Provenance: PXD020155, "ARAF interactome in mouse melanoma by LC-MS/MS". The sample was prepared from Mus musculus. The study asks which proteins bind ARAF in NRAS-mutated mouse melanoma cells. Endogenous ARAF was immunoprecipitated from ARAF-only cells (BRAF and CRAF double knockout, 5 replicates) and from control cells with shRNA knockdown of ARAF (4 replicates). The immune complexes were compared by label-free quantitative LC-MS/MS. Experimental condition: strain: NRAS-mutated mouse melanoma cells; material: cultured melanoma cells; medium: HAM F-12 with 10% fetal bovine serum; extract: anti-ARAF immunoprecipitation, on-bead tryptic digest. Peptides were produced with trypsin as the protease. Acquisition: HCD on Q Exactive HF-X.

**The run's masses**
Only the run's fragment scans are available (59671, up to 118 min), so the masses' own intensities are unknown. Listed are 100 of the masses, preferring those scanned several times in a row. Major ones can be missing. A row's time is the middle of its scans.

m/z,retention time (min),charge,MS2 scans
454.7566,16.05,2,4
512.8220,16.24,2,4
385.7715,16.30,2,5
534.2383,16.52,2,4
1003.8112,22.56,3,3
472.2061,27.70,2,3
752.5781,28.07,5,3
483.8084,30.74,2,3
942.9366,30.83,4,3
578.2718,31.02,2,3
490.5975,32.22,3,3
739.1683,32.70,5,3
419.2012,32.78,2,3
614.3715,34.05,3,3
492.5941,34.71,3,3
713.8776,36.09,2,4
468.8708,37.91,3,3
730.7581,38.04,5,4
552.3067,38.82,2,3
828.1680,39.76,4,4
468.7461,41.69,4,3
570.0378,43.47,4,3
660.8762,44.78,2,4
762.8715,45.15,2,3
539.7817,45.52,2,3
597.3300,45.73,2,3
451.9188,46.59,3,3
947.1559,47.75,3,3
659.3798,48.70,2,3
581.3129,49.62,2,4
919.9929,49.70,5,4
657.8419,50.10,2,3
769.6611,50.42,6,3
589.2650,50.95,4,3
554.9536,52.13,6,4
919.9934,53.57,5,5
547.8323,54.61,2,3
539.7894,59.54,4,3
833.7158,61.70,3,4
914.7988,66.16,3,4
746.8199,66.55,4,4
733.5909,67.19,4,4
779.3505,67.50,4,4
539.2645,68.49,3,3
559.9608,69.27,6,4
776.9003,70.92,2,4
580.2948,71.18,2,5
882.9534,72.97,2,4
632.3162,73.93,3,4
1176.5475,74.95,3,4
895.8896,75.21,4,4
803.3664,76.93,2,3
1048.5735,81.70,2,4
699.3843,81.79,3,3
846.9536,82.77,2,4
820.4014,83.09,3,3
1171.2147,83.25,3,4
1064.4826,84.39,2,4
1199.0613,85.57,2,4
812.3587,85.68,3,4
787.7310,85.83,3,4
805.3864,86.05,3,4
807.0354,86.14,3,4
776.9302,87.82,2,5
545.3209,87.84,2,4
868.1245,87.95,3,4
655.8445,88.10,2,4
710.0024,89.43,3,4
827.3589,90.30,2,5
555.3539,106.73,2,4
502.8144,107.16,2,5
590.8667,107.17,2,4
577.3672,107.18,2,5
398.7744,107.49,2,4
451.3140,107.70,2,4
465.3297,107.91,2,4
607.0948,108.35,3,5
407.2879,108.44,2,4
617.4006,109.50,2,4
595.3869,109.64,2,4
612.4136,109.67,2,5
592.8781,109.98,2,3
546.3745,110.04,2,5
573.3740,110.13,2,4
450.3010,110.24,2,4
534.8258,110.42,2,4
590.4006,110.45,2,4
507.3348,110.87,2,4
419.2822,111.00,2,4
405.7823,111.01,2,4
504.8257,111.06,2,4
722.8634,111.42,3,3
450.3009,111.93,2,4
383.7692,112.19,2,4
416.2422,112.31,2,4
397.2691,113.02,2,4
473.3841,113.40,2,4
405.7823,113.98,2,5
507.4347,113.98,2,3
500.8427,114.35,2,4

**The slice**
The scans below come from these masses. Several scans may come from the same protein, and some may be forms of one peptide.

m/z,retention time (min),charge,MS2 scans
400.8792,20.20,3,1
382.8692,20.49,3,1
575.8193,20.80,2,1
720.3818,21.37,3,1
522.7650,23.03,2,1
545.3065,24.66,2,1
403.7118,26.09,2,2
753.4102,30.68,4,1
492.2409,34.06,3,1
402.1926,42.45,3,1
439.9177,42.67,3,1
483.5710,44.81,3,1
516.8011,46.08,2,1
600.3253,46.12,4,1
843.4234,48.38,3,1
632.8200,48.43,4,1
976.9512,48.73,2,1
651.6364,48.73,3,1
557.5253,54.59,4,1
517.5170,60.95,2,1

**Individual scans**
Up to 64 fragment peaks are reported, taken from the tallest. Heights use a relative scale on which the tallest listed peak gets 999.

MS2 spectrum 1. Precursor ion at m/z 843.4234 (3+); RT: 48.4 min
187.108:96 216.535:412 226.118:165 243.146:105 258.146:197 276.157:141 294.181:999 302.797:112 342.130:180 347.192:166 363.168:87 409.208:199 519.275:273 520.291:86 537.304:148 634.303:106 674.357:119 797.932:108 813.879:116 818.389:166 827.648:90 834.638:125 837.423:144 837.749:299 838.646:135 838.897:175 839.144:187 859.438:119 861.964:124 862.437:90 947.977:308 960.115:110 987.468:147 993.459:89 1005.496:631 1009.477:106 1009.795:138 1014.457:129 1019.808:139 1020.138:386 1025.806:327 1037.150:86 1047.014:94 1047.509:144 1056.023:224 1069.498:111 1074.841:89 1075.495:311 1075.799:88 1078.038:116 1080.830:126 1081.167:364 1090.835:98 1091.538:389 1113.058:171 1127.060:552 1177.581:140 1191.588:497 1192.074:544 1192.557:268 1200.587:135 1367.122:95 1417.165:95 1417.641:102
Candidate peptides: {"LLEEERRLQGQLEQGDDTAAEK": "good"}
Source protein: ATP-binding cassette sub-family F member 1 (Abcf1, Q6P542)
Assignments:
187.108:96[?] 216.535:412[?] 226.118:165[?] 243.146:105[?] 258.146:197[y_2-H2O] 276.157:141[y_2] 294.181:999[?] 302.797:112[?] 342.130:180[?] 347.192:166[y_3] 363.168:87[?] 409.208:199[?] 519.275:273[y_5] 520.291:86[b_8^2+] 537.304:148[?] 634.303:106[y_6] 674.357:119[?] 797.932:108[b_13^2+] 813.879:116[?] 818.389:166[?] 827.648:90[?] 834.638:125[?] 837.423:144[p-H2O^3+] 837.749:299[p-NH3^3+] 838.646:135[?] 838.897:175[?] 839.144:187[?] 859.438:119[?] 861.964:124[b_14^2+] 862.437:90[?] 947.977:308[b_16^2+] 960.115:110[?] 987.468:147[?] 993.459:89[?] 1005.496:631[b_17^2+] 1009.477:106[?] 1009.795:138[?] 1014.457:129[?] 1019.808:139[?] 1020.138:386[?] 1025.806:327[?] 1037.150:86[?] 1047.014:94[b_18-H2O^2+] 1047.509:144[b_18-NH3^2+] 1056.023:224[b_18^2+] 1069.498:111[?] 1074.841:89[?] 1075.495:311[?] 1075.799:88[?] 1078.038:116[?] 1080.830:126[?] 1081.167:364[?] 1090.835:98[?] 1091.538:389[b_19^2+] 1113.058:171[?] 1127.060:552[b_20^2+] 1177.581:140[?] 1191.588:497[b_21^2+] 1192.074:544[?] 1192.557:268[?] 1200.587:135[?] 1367.122:95[?] 1417.165:95[?] 1417.641:102[?]

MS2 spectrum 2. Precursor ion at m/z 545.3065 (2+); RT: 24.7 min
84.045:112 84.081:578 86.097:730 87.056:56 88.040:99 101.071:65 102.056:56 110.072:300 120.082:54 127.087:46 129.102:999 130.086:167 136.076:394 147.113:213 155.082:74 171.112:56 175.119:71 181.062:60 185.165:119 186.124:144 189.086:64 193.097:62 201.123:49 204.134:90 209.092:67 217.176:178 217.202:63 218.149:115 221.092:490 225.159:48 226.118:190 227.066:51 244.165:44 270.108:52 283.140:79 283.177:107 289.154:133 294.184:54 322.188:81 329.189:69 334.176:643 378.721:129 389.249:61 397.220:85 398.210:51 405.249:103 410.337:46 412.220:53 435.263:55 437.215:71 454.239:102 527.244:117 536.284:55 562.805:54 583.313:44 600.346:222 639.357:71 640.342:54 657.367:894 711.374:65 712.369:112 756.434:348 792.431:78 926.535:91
Candidate peptides: {"YGLVGPNGKGK": "firm"}
Source protein: ATP-binding cassette sub-family F member 1 (Abcf1, Q6P542)
Assignments:
84.045:112[?] 84.081:578[immonium K-NH3] 86.097:730[immonium L/I] 87.056:56[immonium N] 88.040:99[?] 101.071:65[?] 102.056:56[?] 110.072:300[?] 120.082:54[?] 127.087:46[internal GP-CO] 129.102:999[y_1-H2O] 130.086:167[y_1-NH3] 136.076:394[immonium Y] 147.113:213[y_1] 155.082:74[internal GP] 171.112:56[internal GL] 175.119:71[?] 181.062:60[?] 185.165:119[?] 186.124:144[y_2-H2O] 189.086:64[?] 193.097:62[a_2] 201.123:49[?] 204.134:90[y_2] 209.092:67[?] 217.176:178[?] 217.202:63[?] 218.149:115[?] 221.092:490[b_2] 225.159:48[?] 226.118:190[?] 227.066:51[?] 244.165:44[?] 270.108:52[?] 283.140:79[?] 283.177:107[?] 289.154:133[?] 294.184:54[?] 322.188:81[?] 329.189:69[y_7^2+] 334.176:643[b_3] 378.721:129[y_8^2+] 389.249:61[y_4] 397.220:85[internal PNGK] 398.210:51[?] 405.249:103[?] 410.337:46[?] 412.220:53[?] 435.263:55[y_9^2+] 437.215:71[?] 454.239:102[internal PNGKG] 527.244:117[?] 536.284:55[?] 562.805:54[?] 583.313:44[?] 600.346:222[y_6] 639.357:71[?] 640.342:54[y_7-NH3] 657.367:894[y_7] 711.374:65[?] 712.369:112[?] 756.434:348[y_8] 792.431:78[?] 926.535:91[y_10]

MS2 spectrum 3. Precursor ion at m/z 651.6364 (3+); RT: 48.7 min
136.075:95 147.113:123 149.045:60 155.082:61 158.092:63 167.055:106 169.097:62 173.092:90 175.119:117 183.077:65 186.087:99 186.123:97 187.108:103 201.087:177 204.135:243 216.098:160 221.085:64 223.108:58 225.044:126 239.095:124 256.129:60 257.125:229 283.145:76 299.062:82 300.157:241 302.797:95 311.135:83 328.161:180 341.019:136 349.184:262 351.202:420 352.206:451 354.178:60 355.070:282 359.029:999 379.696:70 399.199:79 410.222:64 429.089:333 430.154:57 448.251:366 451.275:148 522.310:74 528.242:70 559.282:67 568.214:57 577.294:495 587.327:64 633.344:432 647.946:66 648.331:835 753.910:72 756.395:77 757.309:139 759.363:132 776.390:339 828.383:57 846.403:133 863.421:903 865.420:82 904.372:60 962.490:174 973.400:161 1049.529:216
Candidate peptides: {"AANAAENDFSVSQAEVSSR": "firm"}
Source protein: ATP-binding cassette sub-family F member 1 (Abcf1, Q6P542)
Assignments:
136.075:95[?] 147.113:123[?] 149.045:60[?] 155.082:61[?] 158.092:63[y_1-NH3] 167.055:106[?] 169.097:62[internal SV-H2O] 173.092:90[internal AE-CO] 175.119:117[y_1] 183.077:65[internal AE-H2O] 186.087:99[internal AN] 186.123:97[?] 187.108:103[internal SV] 201.087:177[internal AE] 204.135:243[?] 216.098:160[internal SQ] 221.085:64[?] 223.108:58[?] 225.044:126[?] 239.095:124[?] 256.129:60[?] 257.125:229[b_3] 283.145:76[?] 299.062:82[?] 300.157:241[internal AEV] 302.797:95[?] 311.135:83[b_4-NH3] 328.161:180[b_4] 341.019:136[?] 349.184:262[y_3] 351.202:420[?] 352.206:451[?] 354.178:60[?] 355.070:282[?] 359.029:999[?] 379.696:70[y_7-H2O^2+] 399.199:79[b_5] 410.222:64[?] 429.089:333[?] 430.154:57[internal AEND] 448.251:366[y_4] 451.275:148[?] 522.310:74[?] 528.242:70[b_6] 559.282:67[y_5-H2O] 568.214:57[?] 577.294:495[y_5] 587.327:64[?] 633.344:432[?] 647.946:66[?] 648.331:835[y_6] 753.910:72[?] 756.395:77[?] 757.309:139[b_8] 759.363:132[y_7-NH3] 776.390:339[y_7] 828.383:57[?] 846.403:133[y_8-NH3] 863.421:903[y_8] 865.420:82[?] 904.372:60[b_9] 962.490:174[y_9] 973.400:161[b_10-H2O] 1049.529:216[y_10]

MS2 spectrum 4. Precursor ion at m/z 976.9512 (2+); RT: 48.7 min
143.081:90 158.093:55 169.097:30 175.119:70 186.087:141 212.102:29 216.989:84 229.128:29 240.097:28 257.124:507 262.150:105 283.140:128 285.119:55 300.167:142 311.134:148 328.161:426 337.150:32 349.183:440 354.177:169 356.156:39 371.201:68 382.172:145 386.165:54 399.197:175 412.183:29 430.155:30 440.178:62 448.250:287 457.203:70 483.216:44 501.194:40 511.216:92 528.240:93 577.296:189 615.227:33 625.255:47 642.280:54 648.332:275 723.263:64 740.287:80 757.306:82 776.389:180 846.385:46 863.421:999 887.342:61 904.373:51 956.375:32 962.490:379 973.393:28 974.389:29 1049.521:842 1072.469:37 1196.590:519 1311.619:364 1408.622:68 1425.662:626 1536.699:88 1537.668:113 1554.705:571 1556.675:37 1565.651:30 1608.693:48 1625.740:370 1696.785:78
The same neutral mass as scan 3, in a different charge state and at about the same time. The peaks in common include scan 3's y_3, y_4, y_5, y_6, y_7, y_8, y_9 and y_10.
Candidate peptides: {"AANAAENDFSVSQAEVSSR": "firm"}
Source protein: ATP-binding cassette sub-family F member 1 (Abcf1, Q6P542)
Assignments:
143.081:90[b_2] 158.093:55[y_1-NH3] 169.097:30[?] 175.119:70[y_1] 186.087:141[internal AN] 212.102:29[?] 216.989:84[?] 229.128:29[a_3] 240.097:28[b_3-NH3] 257.124:507[b_3] 262.150:105[y_2] 283.140:128[?] 285.119:55[?] 300.167:142[a_4] 311.134:148[b_4-NH3] 328.161:426[b_4] 337.150:32[?] 349.183:440[y_3] 354.177:169[?] 356.156:39[?] 371.201:68[a_5] 382.172:145[b_5-NH3] 386.165:54[internal NAAE] 399.197:175[b_5] 412.183:29[?] 430.155:30[internal AEND] 440.178:62[?] 448.250:287[y_4] 457.203:70[?] 483.216:44[?] 501.194:40[?] 511.216:92[b_6-NH3] 528.240:93[b_6] 577.296:189[y_5] 615.227:33[?] 625.255:47[b_7-NH3] 642.280:54[b_7] 648.332:275[y_6] 723.263:64[?] 740.287:80[b_8-NH3] 757.306:82[b_8] 776.389:180[y_7] 846.385:46[y_8-NH3] 863.421:999[y_8] 887.342:61[?] 904.373:51[b_9] 956.375:32[?] 962.490:379[y_9] 973.393:28[b_10-H2O] 974.389:29[b_10-NH3] 1049.521:842[y_10] 1072.469:37[b_11-H2O] 1196.590:519[y_11] 1311.619:364[y_12] 1408.622:68[y_13-NH3] 1425.662:626[y_13] 1536.699:88[y_14-H2O] 1537.668:113[y_14-NH3] 1554.705:571[y_14] 1556.675:37[?] 1565.651:30[?] 1608.693:48[?] 1625.740:370[y_15] 1696.785:78[y_16]

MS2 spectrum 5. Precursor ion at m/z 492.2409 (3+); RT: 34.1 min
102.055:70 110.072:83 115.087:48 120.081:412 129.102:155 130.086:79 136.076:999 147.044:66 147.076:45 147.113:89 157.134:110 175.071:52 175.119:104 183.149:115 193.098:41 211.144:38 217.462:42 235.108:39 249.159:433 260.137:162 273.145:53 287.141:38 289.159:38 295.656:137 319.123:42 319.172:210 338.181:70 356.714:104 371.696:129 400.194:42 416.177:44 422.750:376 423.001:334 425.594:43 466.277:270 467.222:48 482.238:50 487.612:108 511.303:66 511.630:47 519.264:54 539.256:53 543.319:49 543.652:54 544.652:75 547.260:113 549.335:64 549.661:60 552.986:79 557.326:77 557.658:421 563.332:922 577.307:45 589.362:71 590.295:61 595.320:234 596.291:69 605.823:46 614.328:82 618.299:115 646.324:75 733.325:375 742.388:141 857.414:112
Candidate peptides: {"GGREFADFEYRK": "firm"}
Source protein: Protein LSM14 homolog A (Lsm14a, Q8K2F8)
Assignments:
102.055:70[immonium E] 110.072:83[?] 115.087:48[?] 120.081:412[immonium F] 129.102:155[y_1-H2O] 130.086:79[y_1-NH3] 136.076:999[immonium Y] 147.044:66[?] 147.076:45[?] 147.113:89[y_1] 157.134:110[?] 175.071:52[?] 175.119:104[?] 183.149:115[?] 193.098:41[?] 211.144:38[?] 217.462:42[?] 235.108:39[?] 249.159:433[?] 260.137:162[?] 273.145:53[?] 287.141:38[?] 289.159:38[y_4-H2O^2+] 295.656:137[?] 319.123:42[?] 319.172:210[?] 338.181:70[?] 356.714:104[?] 371.696:129[y_5^2+] 400.194:42[b_4] 416.177:44[?] 422.750:376[?] 423.001:334[?] 425.594:43[?] 466.277:270[y_3] 467.222:48[?] 482.238:50[?] 487.612:108[?] 511.303:66[?] 511.630:47[?] 519.264:54[a_5] 539.256:53[?] 543.319:49[?] 543.652:54[?] 544.652:75[?] 547.260:113[b_5] 549.335:64[?] 549.661:60[?] 552.986:79[?] 557.326:77[?] 557.658:421[?] 563.332:922[?] 577.307:45[y_4-H2O] 589.362:71[?] 590.295:61[?] 595.320:234[y_4] 596.291:69[?] 605.823:46[?] 614.328:82[?] 618.299:115[b_6] 646.324:75[?] 733.325:375[b_7] 742.388:141[y_5] 857.414:112[y_6]

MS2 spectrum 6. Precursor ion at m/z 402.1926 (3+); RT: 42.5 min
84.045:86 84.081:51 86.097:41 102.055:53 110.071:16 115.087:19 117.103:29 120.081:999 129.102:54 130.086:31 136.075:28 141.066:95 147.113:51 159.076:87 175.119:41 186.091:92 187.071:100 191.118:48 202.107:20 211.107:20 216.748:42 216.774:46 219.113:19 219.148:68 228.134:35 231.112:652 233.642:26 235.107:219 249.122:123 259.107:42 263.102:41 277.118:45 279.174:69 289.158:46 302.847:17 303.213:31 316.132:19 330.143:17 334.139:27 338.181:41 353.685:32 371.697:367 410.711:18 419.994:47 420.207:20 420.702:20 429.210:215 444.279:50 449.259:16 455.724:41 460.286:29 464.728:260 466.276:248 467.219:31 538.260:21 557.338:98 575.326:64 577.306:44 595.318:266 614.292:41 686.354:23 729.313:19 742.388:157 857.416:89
Against scan 5, the neutral mass is about 270.14 Da lighter. Recurring here: that scan's y_1, y_3, y_4, y_5, y_5^2+ and y_6. Moved by the same mass: scan 5's b_5 to 277.118 (b_2 here).
Candidate peptides: {"EFADFEYRK": "firm"}
Source protein: Protein LSM14 homolog A (Lsm14a, Q8K2F8)
Assignments:
84.045:86[immonium E-H2O] 84.081:51[immonium K-NH3] 86.097:41[?] 102.055:53[a_1] 110.071:16[?] 115.087:19[?] 117.103:29[?] 120.081:999[immonium F] 129.102:54[y_1-H2O] 130.086:31[y_1-NH3] 136.075:28[immonium Y] 141.066:95[?] 147.113:51[y_1] 159.076:87[internal AD-CO] 175.119:41[?] 186.091:92[?] 187.071:100[internal AD] 191.118:48[internal FA-CO] 202.107:20[?] 211.107:20[?] 216.748:42[?] 216.774:46[?] 219.113:19[internal FA] 219.148:68[?] 228.134:35[?] 231.112:652[?] 233.642:26[y_3^2+] 235.107:219[internal DF-CO] 249.122:123[a_2] 259.107:42[b_2-H2O] 263.102:41[internal DF] 277.118:45[b_2] 279.174:69[?] 289.158:46[y_4-H2O^2+] 302.847:17[?] 303.213:31[y_2] 316.132:19[?] 330.143:17[b_3-H2O] 334.139:27[internal FAD] 338.181:41[?] 353.685:32[?] 371.697:367[y_5^2+] 410.711:18[?] 419.994:47[?] 420.207:20[y_6-H2O^2+] 420.702:20[y_6-NH3^2+] 429.210:215[y_6^2+] 444.279:50[?] 449.259:16[?] 455.724:41[y_7-H2O^2+] 460.286:29[?] 464.728:260[y_7^2+] 466.276:248[y_3] 467.219:31[?] 538.260:21[y_8^2+] 557.338:98[?] 575.326:64[?] 577.306:44[y_4-H2O] 595.318:266[y_4] 614.292:41[?] 686.354:23[?] 729.313:19[?] 742.388:157[y_5] 857.416:89[y_6]

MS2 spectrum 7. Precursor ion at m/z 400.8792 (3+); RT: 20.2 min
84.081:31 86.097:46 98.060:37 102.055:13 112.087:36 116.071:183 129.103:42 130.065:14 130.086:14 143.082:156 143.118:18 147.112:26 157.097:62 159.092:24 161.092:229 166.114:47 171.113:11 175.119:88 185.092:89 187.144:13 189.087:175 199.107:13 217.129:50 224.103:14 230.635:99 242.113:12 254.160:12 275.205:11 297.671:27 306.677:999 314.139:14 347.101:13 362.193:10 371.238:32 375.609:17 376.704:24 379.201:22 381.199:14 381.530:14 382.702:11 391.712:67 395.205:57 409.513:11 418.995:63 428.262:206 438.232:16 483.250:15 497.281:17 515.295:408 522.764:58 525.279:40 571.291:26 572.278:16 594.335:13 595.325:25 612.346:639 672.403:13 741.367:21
Candidate peptides: {"RPTWAEERR": "good"}
Source protein: Protein LSM14 homolog A (Lsm14a, Q8K2F8)
Assignments:
84.081:31[?] 86.097:46[?] 98.060:37[?] 102.055:13[immonium E] 112.087:36[immonium R-NH3] 116.071:183[?] 129.103:42[?] 130.065:14[?] 130.086:14[?] 143.082:156[?] 143.118:18[?] 147.112:26[?] 157.097:62[?] 159.092:24[immonium W] 161.092:229[?] 166.114:47[y_2^2+] 171.113:11[?] 175.119:88[y_1] 185.092:89[?] 187.144:13[?] 189.087:175[?] 199.107:13[?] 217.129:50[?] 224.103:14[?] 230.635:99[y_3^2+] 242.113:12[?] 254.160:12[b_2] 275.205:11[?] 297.671:27[?] 306.677:999[?] 314.139:14[?] 347.101:13[?] 362.193:10[?] 371.238:32[?] 375.609:17[?] 376.704:24[?] 379.201:22[?] 381.199:14[?] 381.530:14[?] 382.702:11[?] 391.712:67[?] 395.205:57[p-NH3^3+] 409.513:11[?] 418.995:63[?] 428.262:206[?] 438.232:16[?] 483.250:15[?] 497.281:17[?] 515.295:408[?] 522.764:58[y_8^2+] 525.279:40[?] 571.291:26[y_4-H2O] 572.278:16[y_4-NH3] 594.335:13[?] 595.325:25[?] 612.346:639[?] 672.403:13[?] 741.367:21[b_6]

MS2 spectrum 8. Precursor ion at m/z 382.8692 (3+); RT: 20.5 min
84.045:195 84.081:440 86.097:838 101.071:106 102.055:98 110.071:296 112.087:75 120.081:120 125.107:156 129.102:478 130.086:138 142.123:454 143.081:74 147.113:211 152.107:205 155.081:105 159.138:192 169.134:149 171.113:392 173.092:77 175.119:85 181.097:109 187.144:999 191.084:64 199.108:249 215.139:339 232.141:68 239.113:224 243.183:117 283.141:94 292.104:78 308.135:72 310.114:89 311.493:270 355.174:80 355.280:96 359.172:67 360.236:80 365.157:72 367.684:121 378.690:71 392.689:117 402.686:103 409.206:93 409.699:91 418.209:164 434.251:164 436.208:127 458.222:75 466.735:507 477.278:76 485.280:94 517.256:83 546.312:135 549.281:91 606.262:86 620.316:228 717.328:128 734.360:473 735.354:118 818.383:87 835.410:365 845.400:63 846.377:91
Candidate peptides: {"LTPTNGEMRK": "firm"}
Source protein: ATP-binding cassette sub-family F member 1 (Abcf1, Q6P542)
Assignments:
84.045:195[immonium E-H2O] 84.081:440[immonium K-NH3] 86.097:838[immonium L/I] 101.071:106[?] 102.055:98[immonium E] 110.071:296[?] 112.087:75[immonium R-NH3] 120.081:120[?] 125.107:156[?] 129.102:478[y_1-H2O] 130.086:138[y_1-NH3] 142.123:454[?] 143.081:74[?] 147.113:211[y_1] 152.107:205[?] 155.081:105[?] 159.138:192[?] 169.134:149[?] 171.113:392[internal TP-CO] 173.092:77[?] 175.119:85[?] 181.097:109[internal TP-H2O] 187.144:999[a_2] 191.084:64[?] 199.108:249[internal TP] 215.139:339[b_2] 232.141:68[?] 239.113:224[?] 243.183:117[?] 283.141:94[?] 292.104:78[?] 308.135:72[?] 310.114:89[?] 311.493:270[y_8^3+] 355.174:80[?] 355.280:96[?] 359.172:67[y_6-NH3^2+] 360.236:80[?] 365.157:72[?] 367.684:121[y_6^2+] 378.690:71[?] 392.689:117[?] 402.686:103[?] 409.206:93[y_7-H2O^2+] 409.699:91[y_7-NH3^2+] 418.209:164[y_7^2+] 434.251:164[y_3] 436.208:127[?] 458.222:75[y_8-NH3^2+] 466.735:507[y_8^2+] 477.278:76[?] 485.280:94[?] 517.256:83[y_9^2+] 546.312:135[?] 549.281:91[?] 606.262:86[?] 620.316:228[y_5] 717.328:128[y_6-NH3] 734.360:473[y_6] 735.354:118[?] 818.383:87[y_7-NH3] 835.410:365[y_7] 845.400:63[?] 846.377:91[?]

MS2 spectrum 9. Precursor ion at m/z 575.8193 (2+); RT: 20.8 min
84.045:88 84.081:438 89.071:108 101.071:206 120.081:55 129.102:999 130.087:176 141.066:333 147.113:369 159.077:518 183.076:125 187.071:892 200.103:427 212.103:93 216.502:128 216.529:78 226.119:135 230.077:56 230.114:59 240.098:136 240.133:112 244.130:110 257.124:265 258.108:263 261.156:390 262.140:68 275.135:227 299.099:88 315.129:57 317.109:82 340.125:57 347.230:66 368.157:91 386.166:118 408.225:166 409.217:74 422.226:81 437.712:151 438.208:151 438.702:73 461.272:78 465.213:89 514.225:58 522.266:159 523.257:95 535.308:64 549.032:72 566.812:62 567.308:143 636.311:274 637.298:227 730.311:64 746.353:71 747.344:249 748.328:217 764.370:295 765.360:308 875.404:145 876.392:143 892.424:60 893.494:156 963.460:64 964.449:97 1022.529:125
Candidate peptides: {"KEASTVLSSTK": "good"}
Source protein: Myeloid cell nuclear differentiation antigen-like protein (Mndal, D0QMC3)
Assignments:
84.045:88[immonium E-H2O] 84.081:438[immonium K-NH3] 89.071:108[?] 101.071:206[?] 120.081:55[?] 129.102:999[y_1-H2O] 130.087:176[y_1-NH3] 141.066:333[?] 147.113:369[y_1] 159.077:518[?] 183.076:125[?] 187.071:892[?] 200.103:427[?] 212.103:93[?] 216.502:128[?] 216.529:78[?] 226.119:135[?] 230.077:56[?] 230.114:59[?] 240.098:136[?] 240.133:112[b_2-H2O] 244.130:110[?] 257.124:265[?] 258.108:263[?] 261.156:390[?] 262.140:68[?] 275.135:227[?] 299.099:88[?] 315.129:57[?] 317.109:82[?] 340.125:57[?] 347.230:66[?] 368.157:91[?] 386.166:118[?] 408.225:166[?] 409.217:74[?] 422.226:81[y_4] 437.712:151[?] 438.208:151[?] 438.702:73[?] 461.272:78[?] 465.213:89[?] 514.225:58[?] 522.266:159[?] 523.257:95[?] 535.308:64[y_5] 549.032:72[?] 566.812:62[p-H2O^2+] 567.308:143[p-NH3^2+] 636.311:274[?] 637.298:227[?] 730.311:64[?] 746.353:71[?] 747.344:249[?] 748.328:217[?] 764.370:295[?] 765.360:308[?] 875.404:145[?] 876.392:143[?] 892.424:60[?] 893.494:156[y_9] 963.460:64[?] 964.449:97[?] 1022.529:125[y_10]

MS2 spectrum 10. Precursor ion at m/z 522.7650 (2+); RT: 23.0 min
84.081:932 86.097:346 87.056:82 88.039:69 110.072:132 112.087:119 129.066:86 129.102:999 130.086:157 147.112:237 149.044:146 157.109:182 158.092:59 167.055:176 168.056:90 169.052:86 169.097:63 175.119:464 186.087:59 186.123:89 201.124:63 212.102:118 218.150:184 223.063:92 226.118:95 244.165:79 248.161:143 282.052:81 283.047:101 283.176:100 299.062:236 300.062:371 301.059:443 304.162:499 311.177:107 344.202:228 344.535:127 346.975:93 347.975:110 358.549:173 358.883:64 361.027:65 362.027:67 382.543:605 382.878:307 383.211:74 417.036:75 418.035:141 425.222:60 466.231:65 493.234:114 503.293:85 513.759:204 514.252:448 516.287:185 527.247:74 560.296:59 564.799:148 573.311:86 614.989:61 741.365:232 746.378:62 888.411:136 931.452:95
Candidate peptides: {"RPTWAEER": "good"}
Source protein: Protein LSM14 homolog A (Lsm14a, Q8K2F8)
Assignments:
84.081:932[?] 86.097:346[?] 87.056:82[?] 88.039:69[?] 110.072:132[?] 112.087:119[immonium R-NH3] 129.066:86[?] 129.102:999[?] 130.086:157[?] 147.112:237[?] 149.044:146[?] 157.109:182[y_1-H2O] 158.092:59[y_1-NH3] 167.055:176[?] 168.056:90[?] 169.052:86[?] 169.097:63[?] 175.119:464[y_1] 186.087:59[?] 186.123:89[?] 201.124:63[?] 212.102:118[?] 218.150:184[?] 223.063:92[?] 226.118:95[?] 244.165:79[?] 248.161:143[?] 282.052:81[?] 283.047:101[?] 283.176:100[?] 299.062:236[?] 300.062:371[?] 301.059:443[?] 304.162:499[y_2] 311.177:107[?] 344.202:228[?] 344.535:127[?] 346.975:93[?] 347.975:110[?] 358.549:173[?] 358.883:64[?] 361.027:65[?] 362.027:67[?] 382.543:605[?] 382.878:307[?] 383.211:74[?] 417.036:75[?] 418.035:141[?] 425.222:60[?] 466.231:65[?] 493.234:114[?] 503.293:85[?] 513.759:204[p-H2O^2+] 514.252:448[p-NH3^2+] 516.287:185[?] 527.247:74[?] 560.296:59[?] 564.799:148[?] 573.311:86[?] 614.989:61[?] 741.365:232[b_6] 746.378:62[?] 888.411:136[y_7] 931.452:95[?]

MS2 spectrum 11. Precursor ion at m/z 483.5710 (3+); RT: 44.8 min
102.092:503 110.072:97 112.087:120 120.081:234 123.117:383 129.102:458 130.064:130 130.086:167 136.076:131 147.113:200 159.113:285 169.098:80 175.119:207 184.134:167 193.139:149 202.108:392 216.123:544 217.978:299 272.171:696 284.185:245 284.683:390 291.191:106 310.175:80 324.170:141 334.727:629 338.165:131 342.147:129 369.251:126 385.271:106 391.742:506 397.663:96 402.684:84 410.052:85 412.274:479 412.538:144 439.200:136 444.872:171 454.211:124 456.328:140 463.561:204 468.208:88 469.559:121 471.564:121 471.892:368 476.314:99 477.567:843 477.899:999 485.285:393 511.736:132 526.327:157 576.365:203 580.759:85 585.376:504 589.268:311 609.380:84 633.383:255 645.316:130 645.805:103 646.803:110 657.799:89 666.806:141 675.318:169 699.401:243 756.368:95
Candidate peptides: {"VNGRPLEMIEPR plus a calcium ion in place of two protons (+37.947 Da), site not determined": "good"}
Source protein: Small ribosomal subunit protein uS9 (Rps16, P14131)
Assignments:
102.092:503[?] 110.072:97[?] 112.087:120[immonium R-NH3] 120.081:234[?] 123.117:383[?] 129.102:458[?] 130.064:130[?] 130.086:167[?] 136.076:131[?] 147.113:200[?] 159.113:285[?] 169.098:80[?] 175.119:207[y_1] 184.134:167[?] 193.139:149[?] 202.108:392[?] 216.123:544[?] 217.978:299[?] 272.171:696[y_2] 284.185:245[?] 284.683:390[?] 291.191:106[?] 310.175:80[?] 324.170:141[?] 334.727:629[?] 338.165:131[?] 342.147:129[?] 369.251:126[?] 385.271:106[?] 391.742:506[?] 397.663:96[y_6-H2O^2+] 402.684:84[b_7^2+] 410.052:85[?] 412.274:479[?] 412.538:144[?] 439.200:136[?] 444.872:171[?] 454.211:124[?] 456.328:140[?] 463.561:204[?] 468.208:88[b_8^2+] 469.559:121[?] 471.564:121[?] 471.892:368[?] 476.314:99[?] 477.567:843[p-H2O^3+] 477.899:999[p-NH3^3+] 485.285:393[?] 511.736:132[y_8^2+] 526.327:157[?] 576.365:203[?] 580.759:85[b_10-NH3^2+] 585.376:504[?] 589.268:311[b_10^2+] 609.380:84[?] 633.383:255[?] 645.316:130[?] 645.805:103[?] 646.803:110[?] 657.799:89[?] 666.806:141[y_11-NH3^2+] 675.318:169[y_11^2+] 699.401:243[?] 756.368:95[?]

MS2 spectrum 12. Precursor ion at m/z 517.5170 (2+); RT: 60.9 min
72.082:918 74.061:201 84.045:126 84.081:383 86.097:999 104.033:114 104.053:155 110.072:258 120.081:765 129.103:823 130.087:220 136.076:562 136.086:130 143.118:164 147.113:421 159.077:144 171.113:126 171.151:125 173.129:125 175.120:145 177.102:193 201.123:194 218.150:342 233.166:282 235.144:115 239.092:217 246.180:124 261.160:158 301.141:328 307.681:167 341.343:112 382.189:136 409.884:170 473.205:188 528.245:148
Candidate peptides: unknown

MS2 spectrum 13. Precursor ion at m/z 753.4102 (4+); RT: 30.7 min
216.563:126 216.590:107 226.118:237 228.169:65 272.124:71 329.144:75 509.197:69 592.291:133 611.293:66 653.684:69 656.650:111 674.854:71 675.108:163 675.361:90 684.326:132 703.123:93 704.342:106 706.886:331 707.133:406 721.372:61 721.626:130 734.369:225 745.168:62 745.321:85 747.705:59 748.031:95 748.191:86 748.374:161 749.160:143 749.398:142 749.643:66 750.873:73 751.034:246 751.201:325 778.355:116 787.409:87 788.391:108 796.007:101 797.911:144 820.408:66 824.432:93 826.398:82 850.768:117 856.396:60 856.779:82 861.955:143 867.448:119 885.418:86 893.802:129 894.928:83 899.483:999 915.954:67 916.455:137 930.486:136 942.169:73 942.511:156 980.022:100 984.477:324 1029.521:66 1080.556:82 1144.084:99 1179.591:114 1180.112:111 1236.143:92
Candidate peptides: {"SVKPQLAQAEVHKVPRPENEQLRNDK": "good"}
Source protein: a variant or close relative of Protein LSM14 homolog A (Lsm14a, Q8K2F8)
Assignments:
216.563:126[?] 216.590:107[?] 226.118:237[?] 228.169:65[?] 272.124:71[?] 329.144:75[internal QAE] 509.197:69[?] 592.291:133[?] 611.293:66[?] 653.684:69[y_16^3+] 656.650:111[?] 674.854:71[y_23^4+] 675.108:163[y_23^4+ isotope] 675.361:90[y_23^4+ 2nd isotope] 684.326:132[?] 703.123:93[?] 704.342:106[?] 706.886:331[?] 707.133:406[?] 721.372:61[?] 721.626:130[?] 734.369:225[?] 745.168:62[?] 745.321:85[?] 747.705:59[?] 748.031:95[?] 748.191:86[?] 748.374:161[y_12^2+] 749.160:143[?] 749.398:142[?] 749.643:66[?] 750.873:73[?] 751.034:246[?] 751.201:325[?] 778.355:116[?] 787.409:87[?] 788.391:108[?] 796.007:101[?] 797.911:144[y_13^2+] 820.408:66[?] 824.432:93[y_21^3+] 826.398:82[?] 850.768:117[?] 856.396:60[?] 856.779:82[?] 861.955:143[y_14^2+] 867.448:119[?] 885.418:86[?] 893.802:129[?] 894.928:83[?] 899.483:999[y_23^3+] 915.954:67[?] 916.455:137[?] 930.486:136[y_15^2+] 942.169:73[y_24^3+] 942.511:156[y_24^3+ isotope] 980.022:100[y_16^2+] 984.477:324[?] 1029.521:66[?] 1080.556:82[?] 1144.084:99[y_19^2+] 1179.591:114[y_20^2+] 1180.112:111[?] 1236.143:92[y_21^2+]

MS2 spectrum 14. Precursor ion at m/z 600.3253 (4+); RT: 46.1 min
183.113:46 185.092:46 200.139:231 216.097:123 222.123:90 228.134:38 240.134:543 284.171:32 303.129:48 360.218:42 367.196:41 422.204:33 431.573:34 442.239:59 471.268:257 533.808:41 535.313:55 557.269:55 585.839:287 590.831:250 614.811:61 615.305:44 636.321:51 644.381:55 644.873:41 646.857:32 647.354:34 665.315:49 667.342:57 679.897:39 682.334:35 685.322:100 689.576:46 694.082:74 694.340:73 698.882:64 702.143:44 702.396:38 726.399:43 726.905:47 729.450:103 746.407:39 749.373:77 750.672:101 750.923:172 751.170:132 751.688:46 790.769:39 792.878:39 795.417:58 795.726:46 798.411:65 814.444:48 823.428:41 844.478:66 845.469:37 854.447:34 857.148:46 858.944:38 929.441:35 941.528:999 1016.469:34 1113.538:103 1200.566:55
Candidate peptides: {"ARRILAGLGFDPEMQNRPTQK": "tentative"}
Source protein: ATP-binding cassette sub-family F member 1 (Abcf1, Q6P542), if the peptide is right
Assignments:
183.113:46[?] 185.092:46[?] 200.139:231[?] 216.097:123[?] 222.123:90[?] 228.134:38[y_4-H2O^2+] 240.134:543[?] 284.171:32[?] 303.129:48[?] 360.218:42[?] 367.196:41[?] 422.204:33[?] 431.573:34[?] 442.239:59[?] 471.268:257[?] 533.808:41[?] 535.313:55[?] 557.269:55[y_9-H2O^2+] 585.839:287[b_11^2+] 590.831:250[?] 614.811:61[y_10^2+] 615.305:44[?] 636.321:51[?] 644.381:55[?] 644.873:41[?] 646.857:32[?] 647.354:34[?] 665.315:49[?] 667.342:57[?] 679.897:39[?] 682.334:35[?] 685.322:100[?] 689.576:46[?] 694.082:74[?] 694.340:73[?] 698.882:64[b_13^2+] 702.143:44[?] 702.396:38[?] 726.399:43[y_6-NH3] 726.905:47[?] 729.450:103[?] 746.407:39[?] 749.373:77[?] 750.672:101[?] 750.923:172[?] 751.170:132[?] 751.688:46[?] 790.769:39[?] 792.878:39[?] 795.417:58[?] 795.726:46[?] 798.411:65[?] 814.444:48[?] 823.428:41[?] 844.478:66[?] 845.469:37[?] 854.447:34[y_7-NH3] 857.148:46[?] 858.944:38[?] 929.441:35[?] 941.528:999[?] 1016.469:34[?] 1113.538:103[y_9-H2O] 1200.566:55[?]
Likely co-fragmented peptide: TNSPSISPSMLSNAEHK/3 at m/z 600.63, with b_2 216.097, y_2 284.171, b_3 303.129, y_6 685.322, y_7 798.411, y_11 1200.566

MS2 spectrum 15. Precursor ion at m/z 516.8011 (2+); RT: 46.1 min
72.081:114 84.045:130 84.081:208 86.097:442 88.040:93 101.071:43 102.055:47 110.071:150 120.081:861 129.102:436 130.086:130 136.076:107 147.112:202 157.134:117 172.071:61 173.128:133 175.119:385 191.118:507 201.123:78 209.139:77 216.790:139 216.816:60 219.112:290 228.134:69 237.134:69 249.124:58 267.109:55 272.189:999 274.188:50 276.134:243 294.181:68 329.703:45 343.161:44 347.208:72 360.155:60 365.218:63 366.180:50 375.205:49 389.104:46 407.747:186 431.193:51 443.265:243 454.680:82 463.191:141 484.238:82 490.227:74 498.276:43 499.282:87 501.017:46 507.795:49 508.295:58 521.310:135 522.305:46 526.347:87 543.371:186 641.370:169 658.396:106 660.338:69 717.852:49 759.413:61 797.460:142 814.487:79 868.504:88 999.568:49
Candidate peptides: {"FAGVDIRVR": "firm"}
Source protein: Small ribosomal subunit protein uS9 (Rps16, P14131)
Assignments:
72.081:114[immonium V] 84.045:130[?] 84.081:208[?] 86.097:442[immonium L/I] 88.040:93[immonium D] 101.071:43[?] 102.055:47[?] 110.071:150[?] 120.081:861[immonium F] 129.102:436[?] 130.086:130[?] 136.076:107[?] 147.112:202[?] 157.134:117[?] 172.071:61[?] 173.128:133[?] 175.119:385[y_1] 191.118:507[a_2] 201.123:78[?] 209.139:77[?] 216.790:139[?] 216.816:60[?] 219.112:290[b_2] 228.134:69[internal AGV] 237.134:69[?] 249.124:58[?] 267.109:55[?] 272.189:999[y_4^2+] 274.188:50[y_2] 276.134:243[b_3] 294.181:68[?] 329.703:45[y_5^2+] 343.161:44[internal AGVD] 347.208:72[a_4] 360.155:60[?] 365.218:63[?] 366.180:50[?] 375.205:49[b_4] 389.104:46[?] 407.747:186[y_7^2+] 431.193:51[?] 443.265:243[y_8^2+] 454.680:82[?] 463.191:141[?] 484.238:82[?] 490.227:74[b_5] 498.276:43[?] 499.282:87[?] 501.017:46[?] 507.795:49[p-H2O^2+] 508.295:58[p-H2O^2+ isotope] 521.310:135[?] 522.305:46[?] 526.347:87[y_4-NH3] 543.371:186[y_4] 641.370:169[y_5-NH3] 658.396:106[y_5] 660.338:69[?] 717.852:49[?] 759.413:61[b_7] 797.460:142[y_7-NH3] 814.487:79[y_7] 868.504:88[y_8-NH3] 999.568:49[?]

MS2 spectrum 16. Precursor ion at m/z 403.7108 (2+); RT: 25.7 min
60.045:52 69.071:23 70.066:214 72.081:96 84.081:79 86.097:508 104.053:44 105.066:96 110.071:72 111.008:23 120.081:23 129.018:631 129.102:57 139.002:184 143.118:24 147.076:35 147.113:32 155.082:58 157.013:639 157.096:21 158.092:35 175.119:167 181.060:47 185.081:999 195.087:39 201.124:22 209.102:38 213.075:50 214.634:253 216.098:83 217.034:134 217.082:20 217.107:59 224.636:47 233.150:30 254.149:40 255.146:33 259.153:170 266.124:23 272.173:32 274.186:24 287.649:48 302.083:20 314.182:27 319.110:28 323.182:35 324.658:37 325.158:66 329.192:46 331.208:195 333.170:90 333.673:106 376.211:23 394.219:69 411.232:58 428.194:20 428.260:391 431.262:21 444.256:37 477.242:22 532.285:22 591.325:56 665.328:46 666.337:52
Candidate peptides: {"GGTFTAPR": "good"}
Source protein: Protein LSM14 homolog A (Lsm14a, Q8K2F8)
Assignments:
60.045:52[?] 69.071:23[?] 70.066:214[immonium P] 72.081:96[?] 84.081:79[?] 86.097:508[?] 104.053:44[?] 105.066:96[?] 110.071:72[?] 111.008:23[?] 120.081:23[immonium F] 129.018:631[?] 129.102:57[?] 139.002:184[?] 143.118:24[?] 147.076:35[?] 147.113:32[?] 155.082:58[?] 157.013:639[?] 157.096:21[?] 158.092:35[y_1-NH3] 175.119:167[y_1] 181.060:47[?] 185.081:999[?] 195.087:39[?] 201.124:22[?] 209.102:38[?] 213.075:50[?] 214.634:253[?] 216.098:83[b_3] 217.034:134[?] 217.082:20[?] 217.107:59[?] 224.636:47[?] 233.150:30[?] 254.149:40[?] 255.146:33[y_2-NH3] 259.153:170[?] 266.124:23[?] 272.173:32[y_2] 274.186:24[?] 287.649:48[y_5-NH3^2+] 302.083:20[?] 314.182:27[?] 319.110:28[?] 323.182:35[?] 324.658:37[?] 325.158:66[?] 329.192:46[?] 331.208:195[?] 333.170:90[?] 333.673:106[?] 376.211:23[?] 394.219:69[?] 411.232:58[?] 428.194:20[?] 428.260:391[?] 431.262:21[?] 444.256:37[y_4] 477.242:22[?] 532.285:22[?] 591.325:56[y_5] 665.328:46[?] 666.337:52[?]
Likely co-fragmented peptide: KGHAVGDIPGVR/3 at m/z 402.56, with y_2 274.186, b_3 323.182, y_3 331.208, b_4 394.219, y_4 428.260

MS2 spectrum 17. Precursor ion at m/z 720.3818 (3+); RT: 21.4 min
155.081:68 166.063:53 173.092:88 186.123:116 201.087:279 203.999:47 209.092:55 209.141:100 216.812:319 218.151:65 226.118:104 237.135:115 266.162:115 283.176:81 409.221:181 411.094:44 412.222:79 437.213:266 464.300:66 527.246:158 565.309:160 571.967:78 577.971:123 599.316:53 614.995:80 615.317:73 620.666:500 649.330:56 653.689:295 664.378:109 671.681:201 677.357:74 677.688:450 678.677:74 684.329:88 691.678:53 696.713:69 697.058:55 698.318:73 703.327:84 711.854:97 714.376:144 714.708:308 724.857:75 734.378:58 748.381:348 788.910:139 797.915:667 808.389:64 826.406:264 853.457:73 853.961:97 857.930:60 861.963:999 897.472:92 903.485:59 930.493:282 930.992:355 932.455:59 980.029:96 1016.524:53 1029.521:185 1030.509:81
Relative to scan 13, this peptide measures about 851.49 Da lighter. The peaks in common include that scan's y_12^2+, y_13^2+, y_14^2+, y_15^2+, y_16^2+ and y_16^3+.
Candidate peptides: {"AEVHKVPRPENEQLRNDK": "good"}
Source protein: Protein LSM14 homolog A (Lsm14a, Q8K2F8)
Assignments:
155.081:68[?] 166.063:53[?] 173.092:88[a_2] 186.123:116[?] 201.087:279[b_2] 203.999:47[?] 209.092:55[?] 209.141:100[internal VH-CO] 216.812:319[?] 218.151:65[?] 226.118:104[?] 237.135:115[internal VH] 266.162:115[internal HK] 283.176:81[?] 409.221:181[a_4] 411.094:44[?] 412.222:79[?] 437.213:266[b_4] 464.300:66[internal VHKV] 527.246:158[?] 565.309:160[b_5] 571.967:78[?] 577.971:123[?] 599.316:53[?] 614.995:80[?] 615.317:73[?] 620.666:500[y_15^3+] 649.330:56[?] 653.689:295[y_16^3+] 664.378:109[b_6] 671.681:201[?] 677.357:74[?] 677.688:450[?] 678.677:74[?] 684.329:88[?] 691.678:53[?] 696.713:69[?] 697.058:55[?] 698.318:73[?] 703.327:84[?] 711.854:97[?] 714.376:144[p-H2O^3+] 714.708:308[p-NH3^3+] 724.857:75[?] 734.378:58[?] 748.381:348[y_12^2+] 788.910:139[y_13-H2O^2+] 797.915:667[y_13^2+] 808.389:64[?] 826.406:264[?] 853.457:73[y_14-NH3^2+] 853.961:97[y_14-NH3^2+ isotope] 857.930:60[?] 861.963:999[y_14^2+] 897.472:92[?] 903.485:59[?] 930.493:282[y_15^2+] 930.992:355[y_15^2+ isotope] 932.455:59[?] 980.029:96[y_16^2+] 1016.524:53[?] 1029.521:185[?] 1030.509:81[?]

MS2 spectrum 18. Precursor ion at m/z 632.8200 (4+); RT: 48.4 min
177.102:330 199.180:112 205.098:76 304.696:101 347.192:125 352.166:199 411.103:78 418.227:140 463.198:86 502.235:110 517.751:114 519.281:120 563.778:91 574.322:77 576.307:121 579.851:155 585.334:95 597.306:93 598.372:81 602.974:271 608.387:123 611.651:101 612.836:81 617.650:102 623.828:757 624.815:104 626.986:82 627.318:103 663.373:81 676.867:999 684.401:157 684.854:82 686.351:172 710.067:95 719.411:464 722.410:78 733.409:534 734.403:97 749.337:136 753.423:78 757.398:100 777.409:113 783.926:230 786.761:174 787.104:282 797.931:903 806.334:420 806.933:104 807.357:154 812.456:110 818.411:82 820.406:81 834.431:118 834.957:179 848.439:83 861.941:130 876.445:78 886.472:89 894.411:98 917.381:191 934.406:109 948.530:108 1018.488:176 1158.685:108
The same neutral mass as scan 1, at another charge and at about the same time. Recurring here: scan 1's b_13^2+, y_3 and y_5.
Candidate peptides: {"LLEEERRLQGQLEQGDDTAAEK": "good"}
Source protein: ATP-binding cassette sub-family F member 1 (Abcf1, Q6P542)
Assignments:
177.102:330[?] 199.180:112[a_2] 205.098:76[?] 304.696:101[?] 347.192:125[y_3] 352.166:199[?] 411.103:78[?] 418.227:140[y_4] 463.198:86[?] 502.235:110[?] 517.751:114[?] 519.281:120[y_5] 563.778:91[?] 574.322:77[?] 576.307:121[?] 579.851:155[?] 585.334:95[?] 597.306:93[?] 598.372:81[?] 602.974:271[?] 608.387:123[?] 611.651:101[?] 612.836:81[b_10^2+] 617.650:102[?] 623.828:757[?] 624.815:104[?] 626.986:82[?] 627.318:103[?] 663.373:81[?] 676.867:999[b_11^2+] 684.401:157[?] 684.854:82[?] 686.351:172[?] 710.067:95[?] 719.411:464[?] 722.410:78[?] 733.409:534[b_12^2+] 734.403:97[?] 749.337:136[y_7] 753.423:78[?] 757.398:100[?] 777.409:113[?] 783.926:230[?] 786.761:174[?] 787.104:282[?] 797.931:903[b_13^2+] 806.334:420[?] 806.933:104[?] 807.357:154[?] 812.456:110[?] 818.411:82[?] 820.406:81[?] 834.431:118[?] 834.957:179[?] 848.439:83[?] 861.941:130[?] 876.445:78[?] 886.472:89[?] 894.411:98[?] 917.381:191[y_9-NH3] 934.406:109[y_9] 948.530:108[?] 1018.488:176[?] 1158.685:108[?]

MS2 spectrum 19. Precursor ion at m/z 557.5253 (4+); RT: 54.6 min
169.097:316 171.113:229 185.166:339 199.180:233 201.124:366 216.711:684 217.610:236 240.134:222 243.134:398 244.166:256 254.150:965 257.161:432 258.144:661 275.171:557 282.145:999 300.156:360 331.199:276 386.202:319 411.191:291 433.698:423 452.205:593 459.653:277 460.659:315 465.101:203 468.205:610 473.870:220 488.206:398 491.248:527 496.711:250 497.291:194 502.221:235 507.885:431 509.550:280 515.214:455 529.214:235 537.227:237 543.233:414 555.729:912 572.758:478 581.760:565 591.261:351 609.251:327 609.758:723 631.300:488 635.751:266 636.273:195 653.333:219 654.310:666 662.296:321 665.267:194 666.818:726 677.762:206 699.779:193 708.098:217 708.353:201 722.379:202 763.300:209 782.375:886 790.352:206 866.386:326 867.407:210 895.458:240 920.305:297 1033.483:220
Candidate peptides: {"KTFFEELAVEDKQAGEEEK": "firm"}
Source protein: ATP-binding cassette sub-family F member 1 (Abcf1, Q6P542)
Assignments:
169.097:316[?] 171.113:229[?] 185.166:339[?] 199.180:233[?] 201.124:366[?] 216.711:684[?] 217.610:236[?] 240.134:222[?] 243.134:398[?] 244.166:256[?] 254.150:965[?] 257.161:432[?] 258.144:661[y_2-H2O] 275.171:557[?] 282.145:999[internal AVE-H2O] 300.156:360[internal AVE] 331.199:276[?] 386.202:319[?] 411.191:291[?] 433.698:423[?] 452.205:593[?] 459.653:277[?] 460.659:315[?] 465.101:203[?] 468.205:610[?] 473.870:220[?] 488.206:398[?] 491.248:527[?] 496.711:250[?] 497.291:194[?] 502.221:235[?] 507.885:431[?] 509.550:280[?] 515.214:455[?] 529.214:235[?] 537.227:237[?] 543.233:414[?] 555.729:912[?] 572.758:478[y_10-H2O^2+] 581.760:565[y_10^2+] 591.261:351[y_5] 609.251:327[?] 609.758:723[?] 631.300:488[y_11^2+] 635.751:266[?] 636.273:195[?] 653.333:219[b_5] 654.310:666[?] 662.296:321[y_6] 665.267:194[?] 666.818:726[y_12^2+] 677.762:206[?] 699.779:193[?] 708.098:217[?] 708.353:201[?] 722.379:202[?] 763.300:209[?] 782.375:886[b_6] 790.352:206[y_7] 866.386:326[?] 867.407:210[?] 895.458:240[b_7] 920.305:297[?] 1033.483:220[y_9]

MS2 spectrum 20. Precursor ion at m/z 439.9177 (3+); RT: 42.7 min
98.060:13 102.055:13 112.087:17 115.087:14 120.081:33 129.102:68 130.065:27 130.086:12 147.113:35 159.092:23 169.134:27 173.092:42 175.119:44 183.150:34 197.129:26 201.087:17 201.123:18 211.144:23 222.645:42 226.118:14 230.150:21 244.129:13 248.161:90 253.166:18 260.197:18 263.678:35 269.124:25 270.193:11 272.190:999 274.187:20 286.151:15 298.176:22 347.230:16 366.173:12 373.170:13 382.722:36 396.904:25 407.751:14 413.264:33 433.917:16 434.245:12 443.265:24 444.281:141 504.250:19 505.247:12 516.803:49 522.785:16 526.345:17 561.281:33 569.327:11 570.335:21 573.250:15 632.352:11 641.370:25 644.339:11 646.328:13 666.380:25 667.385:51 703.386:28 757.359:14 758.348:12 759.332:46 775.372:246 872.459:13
Relative to scan 15, this peptide measures about 285.14 Da heavier. The peaks in common include scan 15's y_1, y_2, y_4^2+, y_7^2+ and y_8^2+. Shifted by that mass: that scan's b_2 to 504.250 (b_4 here), b_3 to 561.281 (b_5 here), b_5 to 775.372 (b_7 here).
Candidate peptides: {"ERFAGVDIRVR": "firm"}
Source protein: Small ribosomal subunit protein uS9 (Rps16, P14131)
Assignments:
98.060:13[?] 102.055:13[a_1] 112.087:17[immonium R-NH3] 115.087:14[?] 120.081:33[immonium F] 129.102:68[?] 130.065:27[?] 130.086:12[?] 147.113:35[?] 159.092:23[?] 169.134:27[?] 173.092:42[?] 175.119:44[y_1] 183.150:34[?] 197.129:26[?] 201.087:17[?] 201.123:18[?] 211.144:23[?] 222.645:42[?] 226.118:14[?] 230.150:21[?] 244.129:13[?] 248.161:90[?] 253.166:18[?] 260.197:18[?] 263.678:35[y_4-NH3^2+] 269.124:25[b_2-NH3] 270.193:11[internal IR] 272.190:999[y_4^2+] 274.187:20[y_2] 286.151:15[b_2] 298.176:22[?] 347.230:16[?] 366.173:12[?] 373.170:13[?] 382.722:36[?] 396.904:25[y_10^3+] 407.751:14[y_7^2+] 413.264:33[y_3-NH3] 433.917:16[p-H2O^3+] 434.245:12[p-NH3^3+] 443.265:24[y_8^2+] 444.281:141[?] 504.250:19[b_4] 505.247:12[?] 516.803:49[y_9^2+] 522.785:16[b_9^2+] 526.345:17[y_4-NH3] 561.281:33[b_5] 569.327:11[?] 570.335:21[?] 573.250:15[?] 632.352:11[?] 641.370:25[y_5-NH3] 644.339:11[?] 646.328:13[?] 666.380:25[?] 667.385:51[?] 703.386:28[?] 757.359:14[b_7-H2O] 758.348:12[b_7-NH3] 759.332:46[?] 775.372:246[b_7] 872.459:13[?]

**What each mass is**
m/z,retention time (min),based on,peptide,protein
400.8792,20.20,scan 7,RPTWAEERR,Lsm14a
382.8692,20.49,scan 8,LTPTNGEMRK,Abcf1
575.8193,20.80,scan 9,KEASTVLSSTK,Mndal
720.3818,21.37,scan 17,AEVHKVPRPENEQLRNDK,Lsm14a
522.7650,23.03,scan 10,RPTWAEER,Lsm14a
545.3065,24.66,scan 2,YGLVGPNGKGK,Abcf1
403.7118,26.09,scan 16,GGTFTAPR,Lsm14a
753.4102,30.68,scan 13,SVKPQLAQAEVHKVPRPENEQLRNDK,a variant or close relative of Lsm14a
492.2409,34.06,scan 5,GGREFADFEYRK,Lsm14a
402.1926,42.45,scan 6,EFADFEYRK,Lsm14a
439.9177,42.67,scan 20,ERFAGVDIRVR,Rps16
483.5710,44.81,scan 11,VNGRPLEMIEPR with a calcium ion in place of two protons (+37.947 Da) (unlocalised),Rps16
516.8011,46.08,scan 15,FAGVDIRVR,Rps16
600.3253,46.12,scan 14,ARRILAGLGFDPEMQNRPTQK (uncertain),"Abcf1, if the peptide is right"
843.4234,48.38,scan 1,LLEEERRLQGQLEQGDDTAAEK,Abcf1
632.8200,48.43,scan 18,LLEEERRLQGQLEQGDDTAAEK,Abcf1
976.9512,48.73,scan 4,AANAAENDFSVSQAEVSSR,Abcf1
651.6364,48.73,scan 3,AANAAENDFSVSQAEVSSR,Abcf1
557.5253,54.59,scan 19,KTFFEELAVEDKQAGEEEK,Abcf1
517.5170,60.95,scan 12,not assigned,-

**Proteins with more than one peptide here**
- Scans 1, 2, 3, 4, 8, 18 and 19: 5 peptides of ATP-binding cassette sub-family F member 1 (Abcf1, Q6P542). These scans cover residues 39-57, 268-286, 324-334, 382-403 and 667-676 of its 837 residues. Scan 14 may belong here too.
- Scans 5, 6, 7, 10, 13, 16 and 17: 7 peptides of Protein LSM14 homolog A (Lsm14a, Q8K2F8) or of its close relatives.
- Scans 11, 15 and 20: 3 peptides of Small ribosomal subunit protein uS9 (Rps16, P14131). These scans cover residues 34-45 and 61-71 of its 146 residues.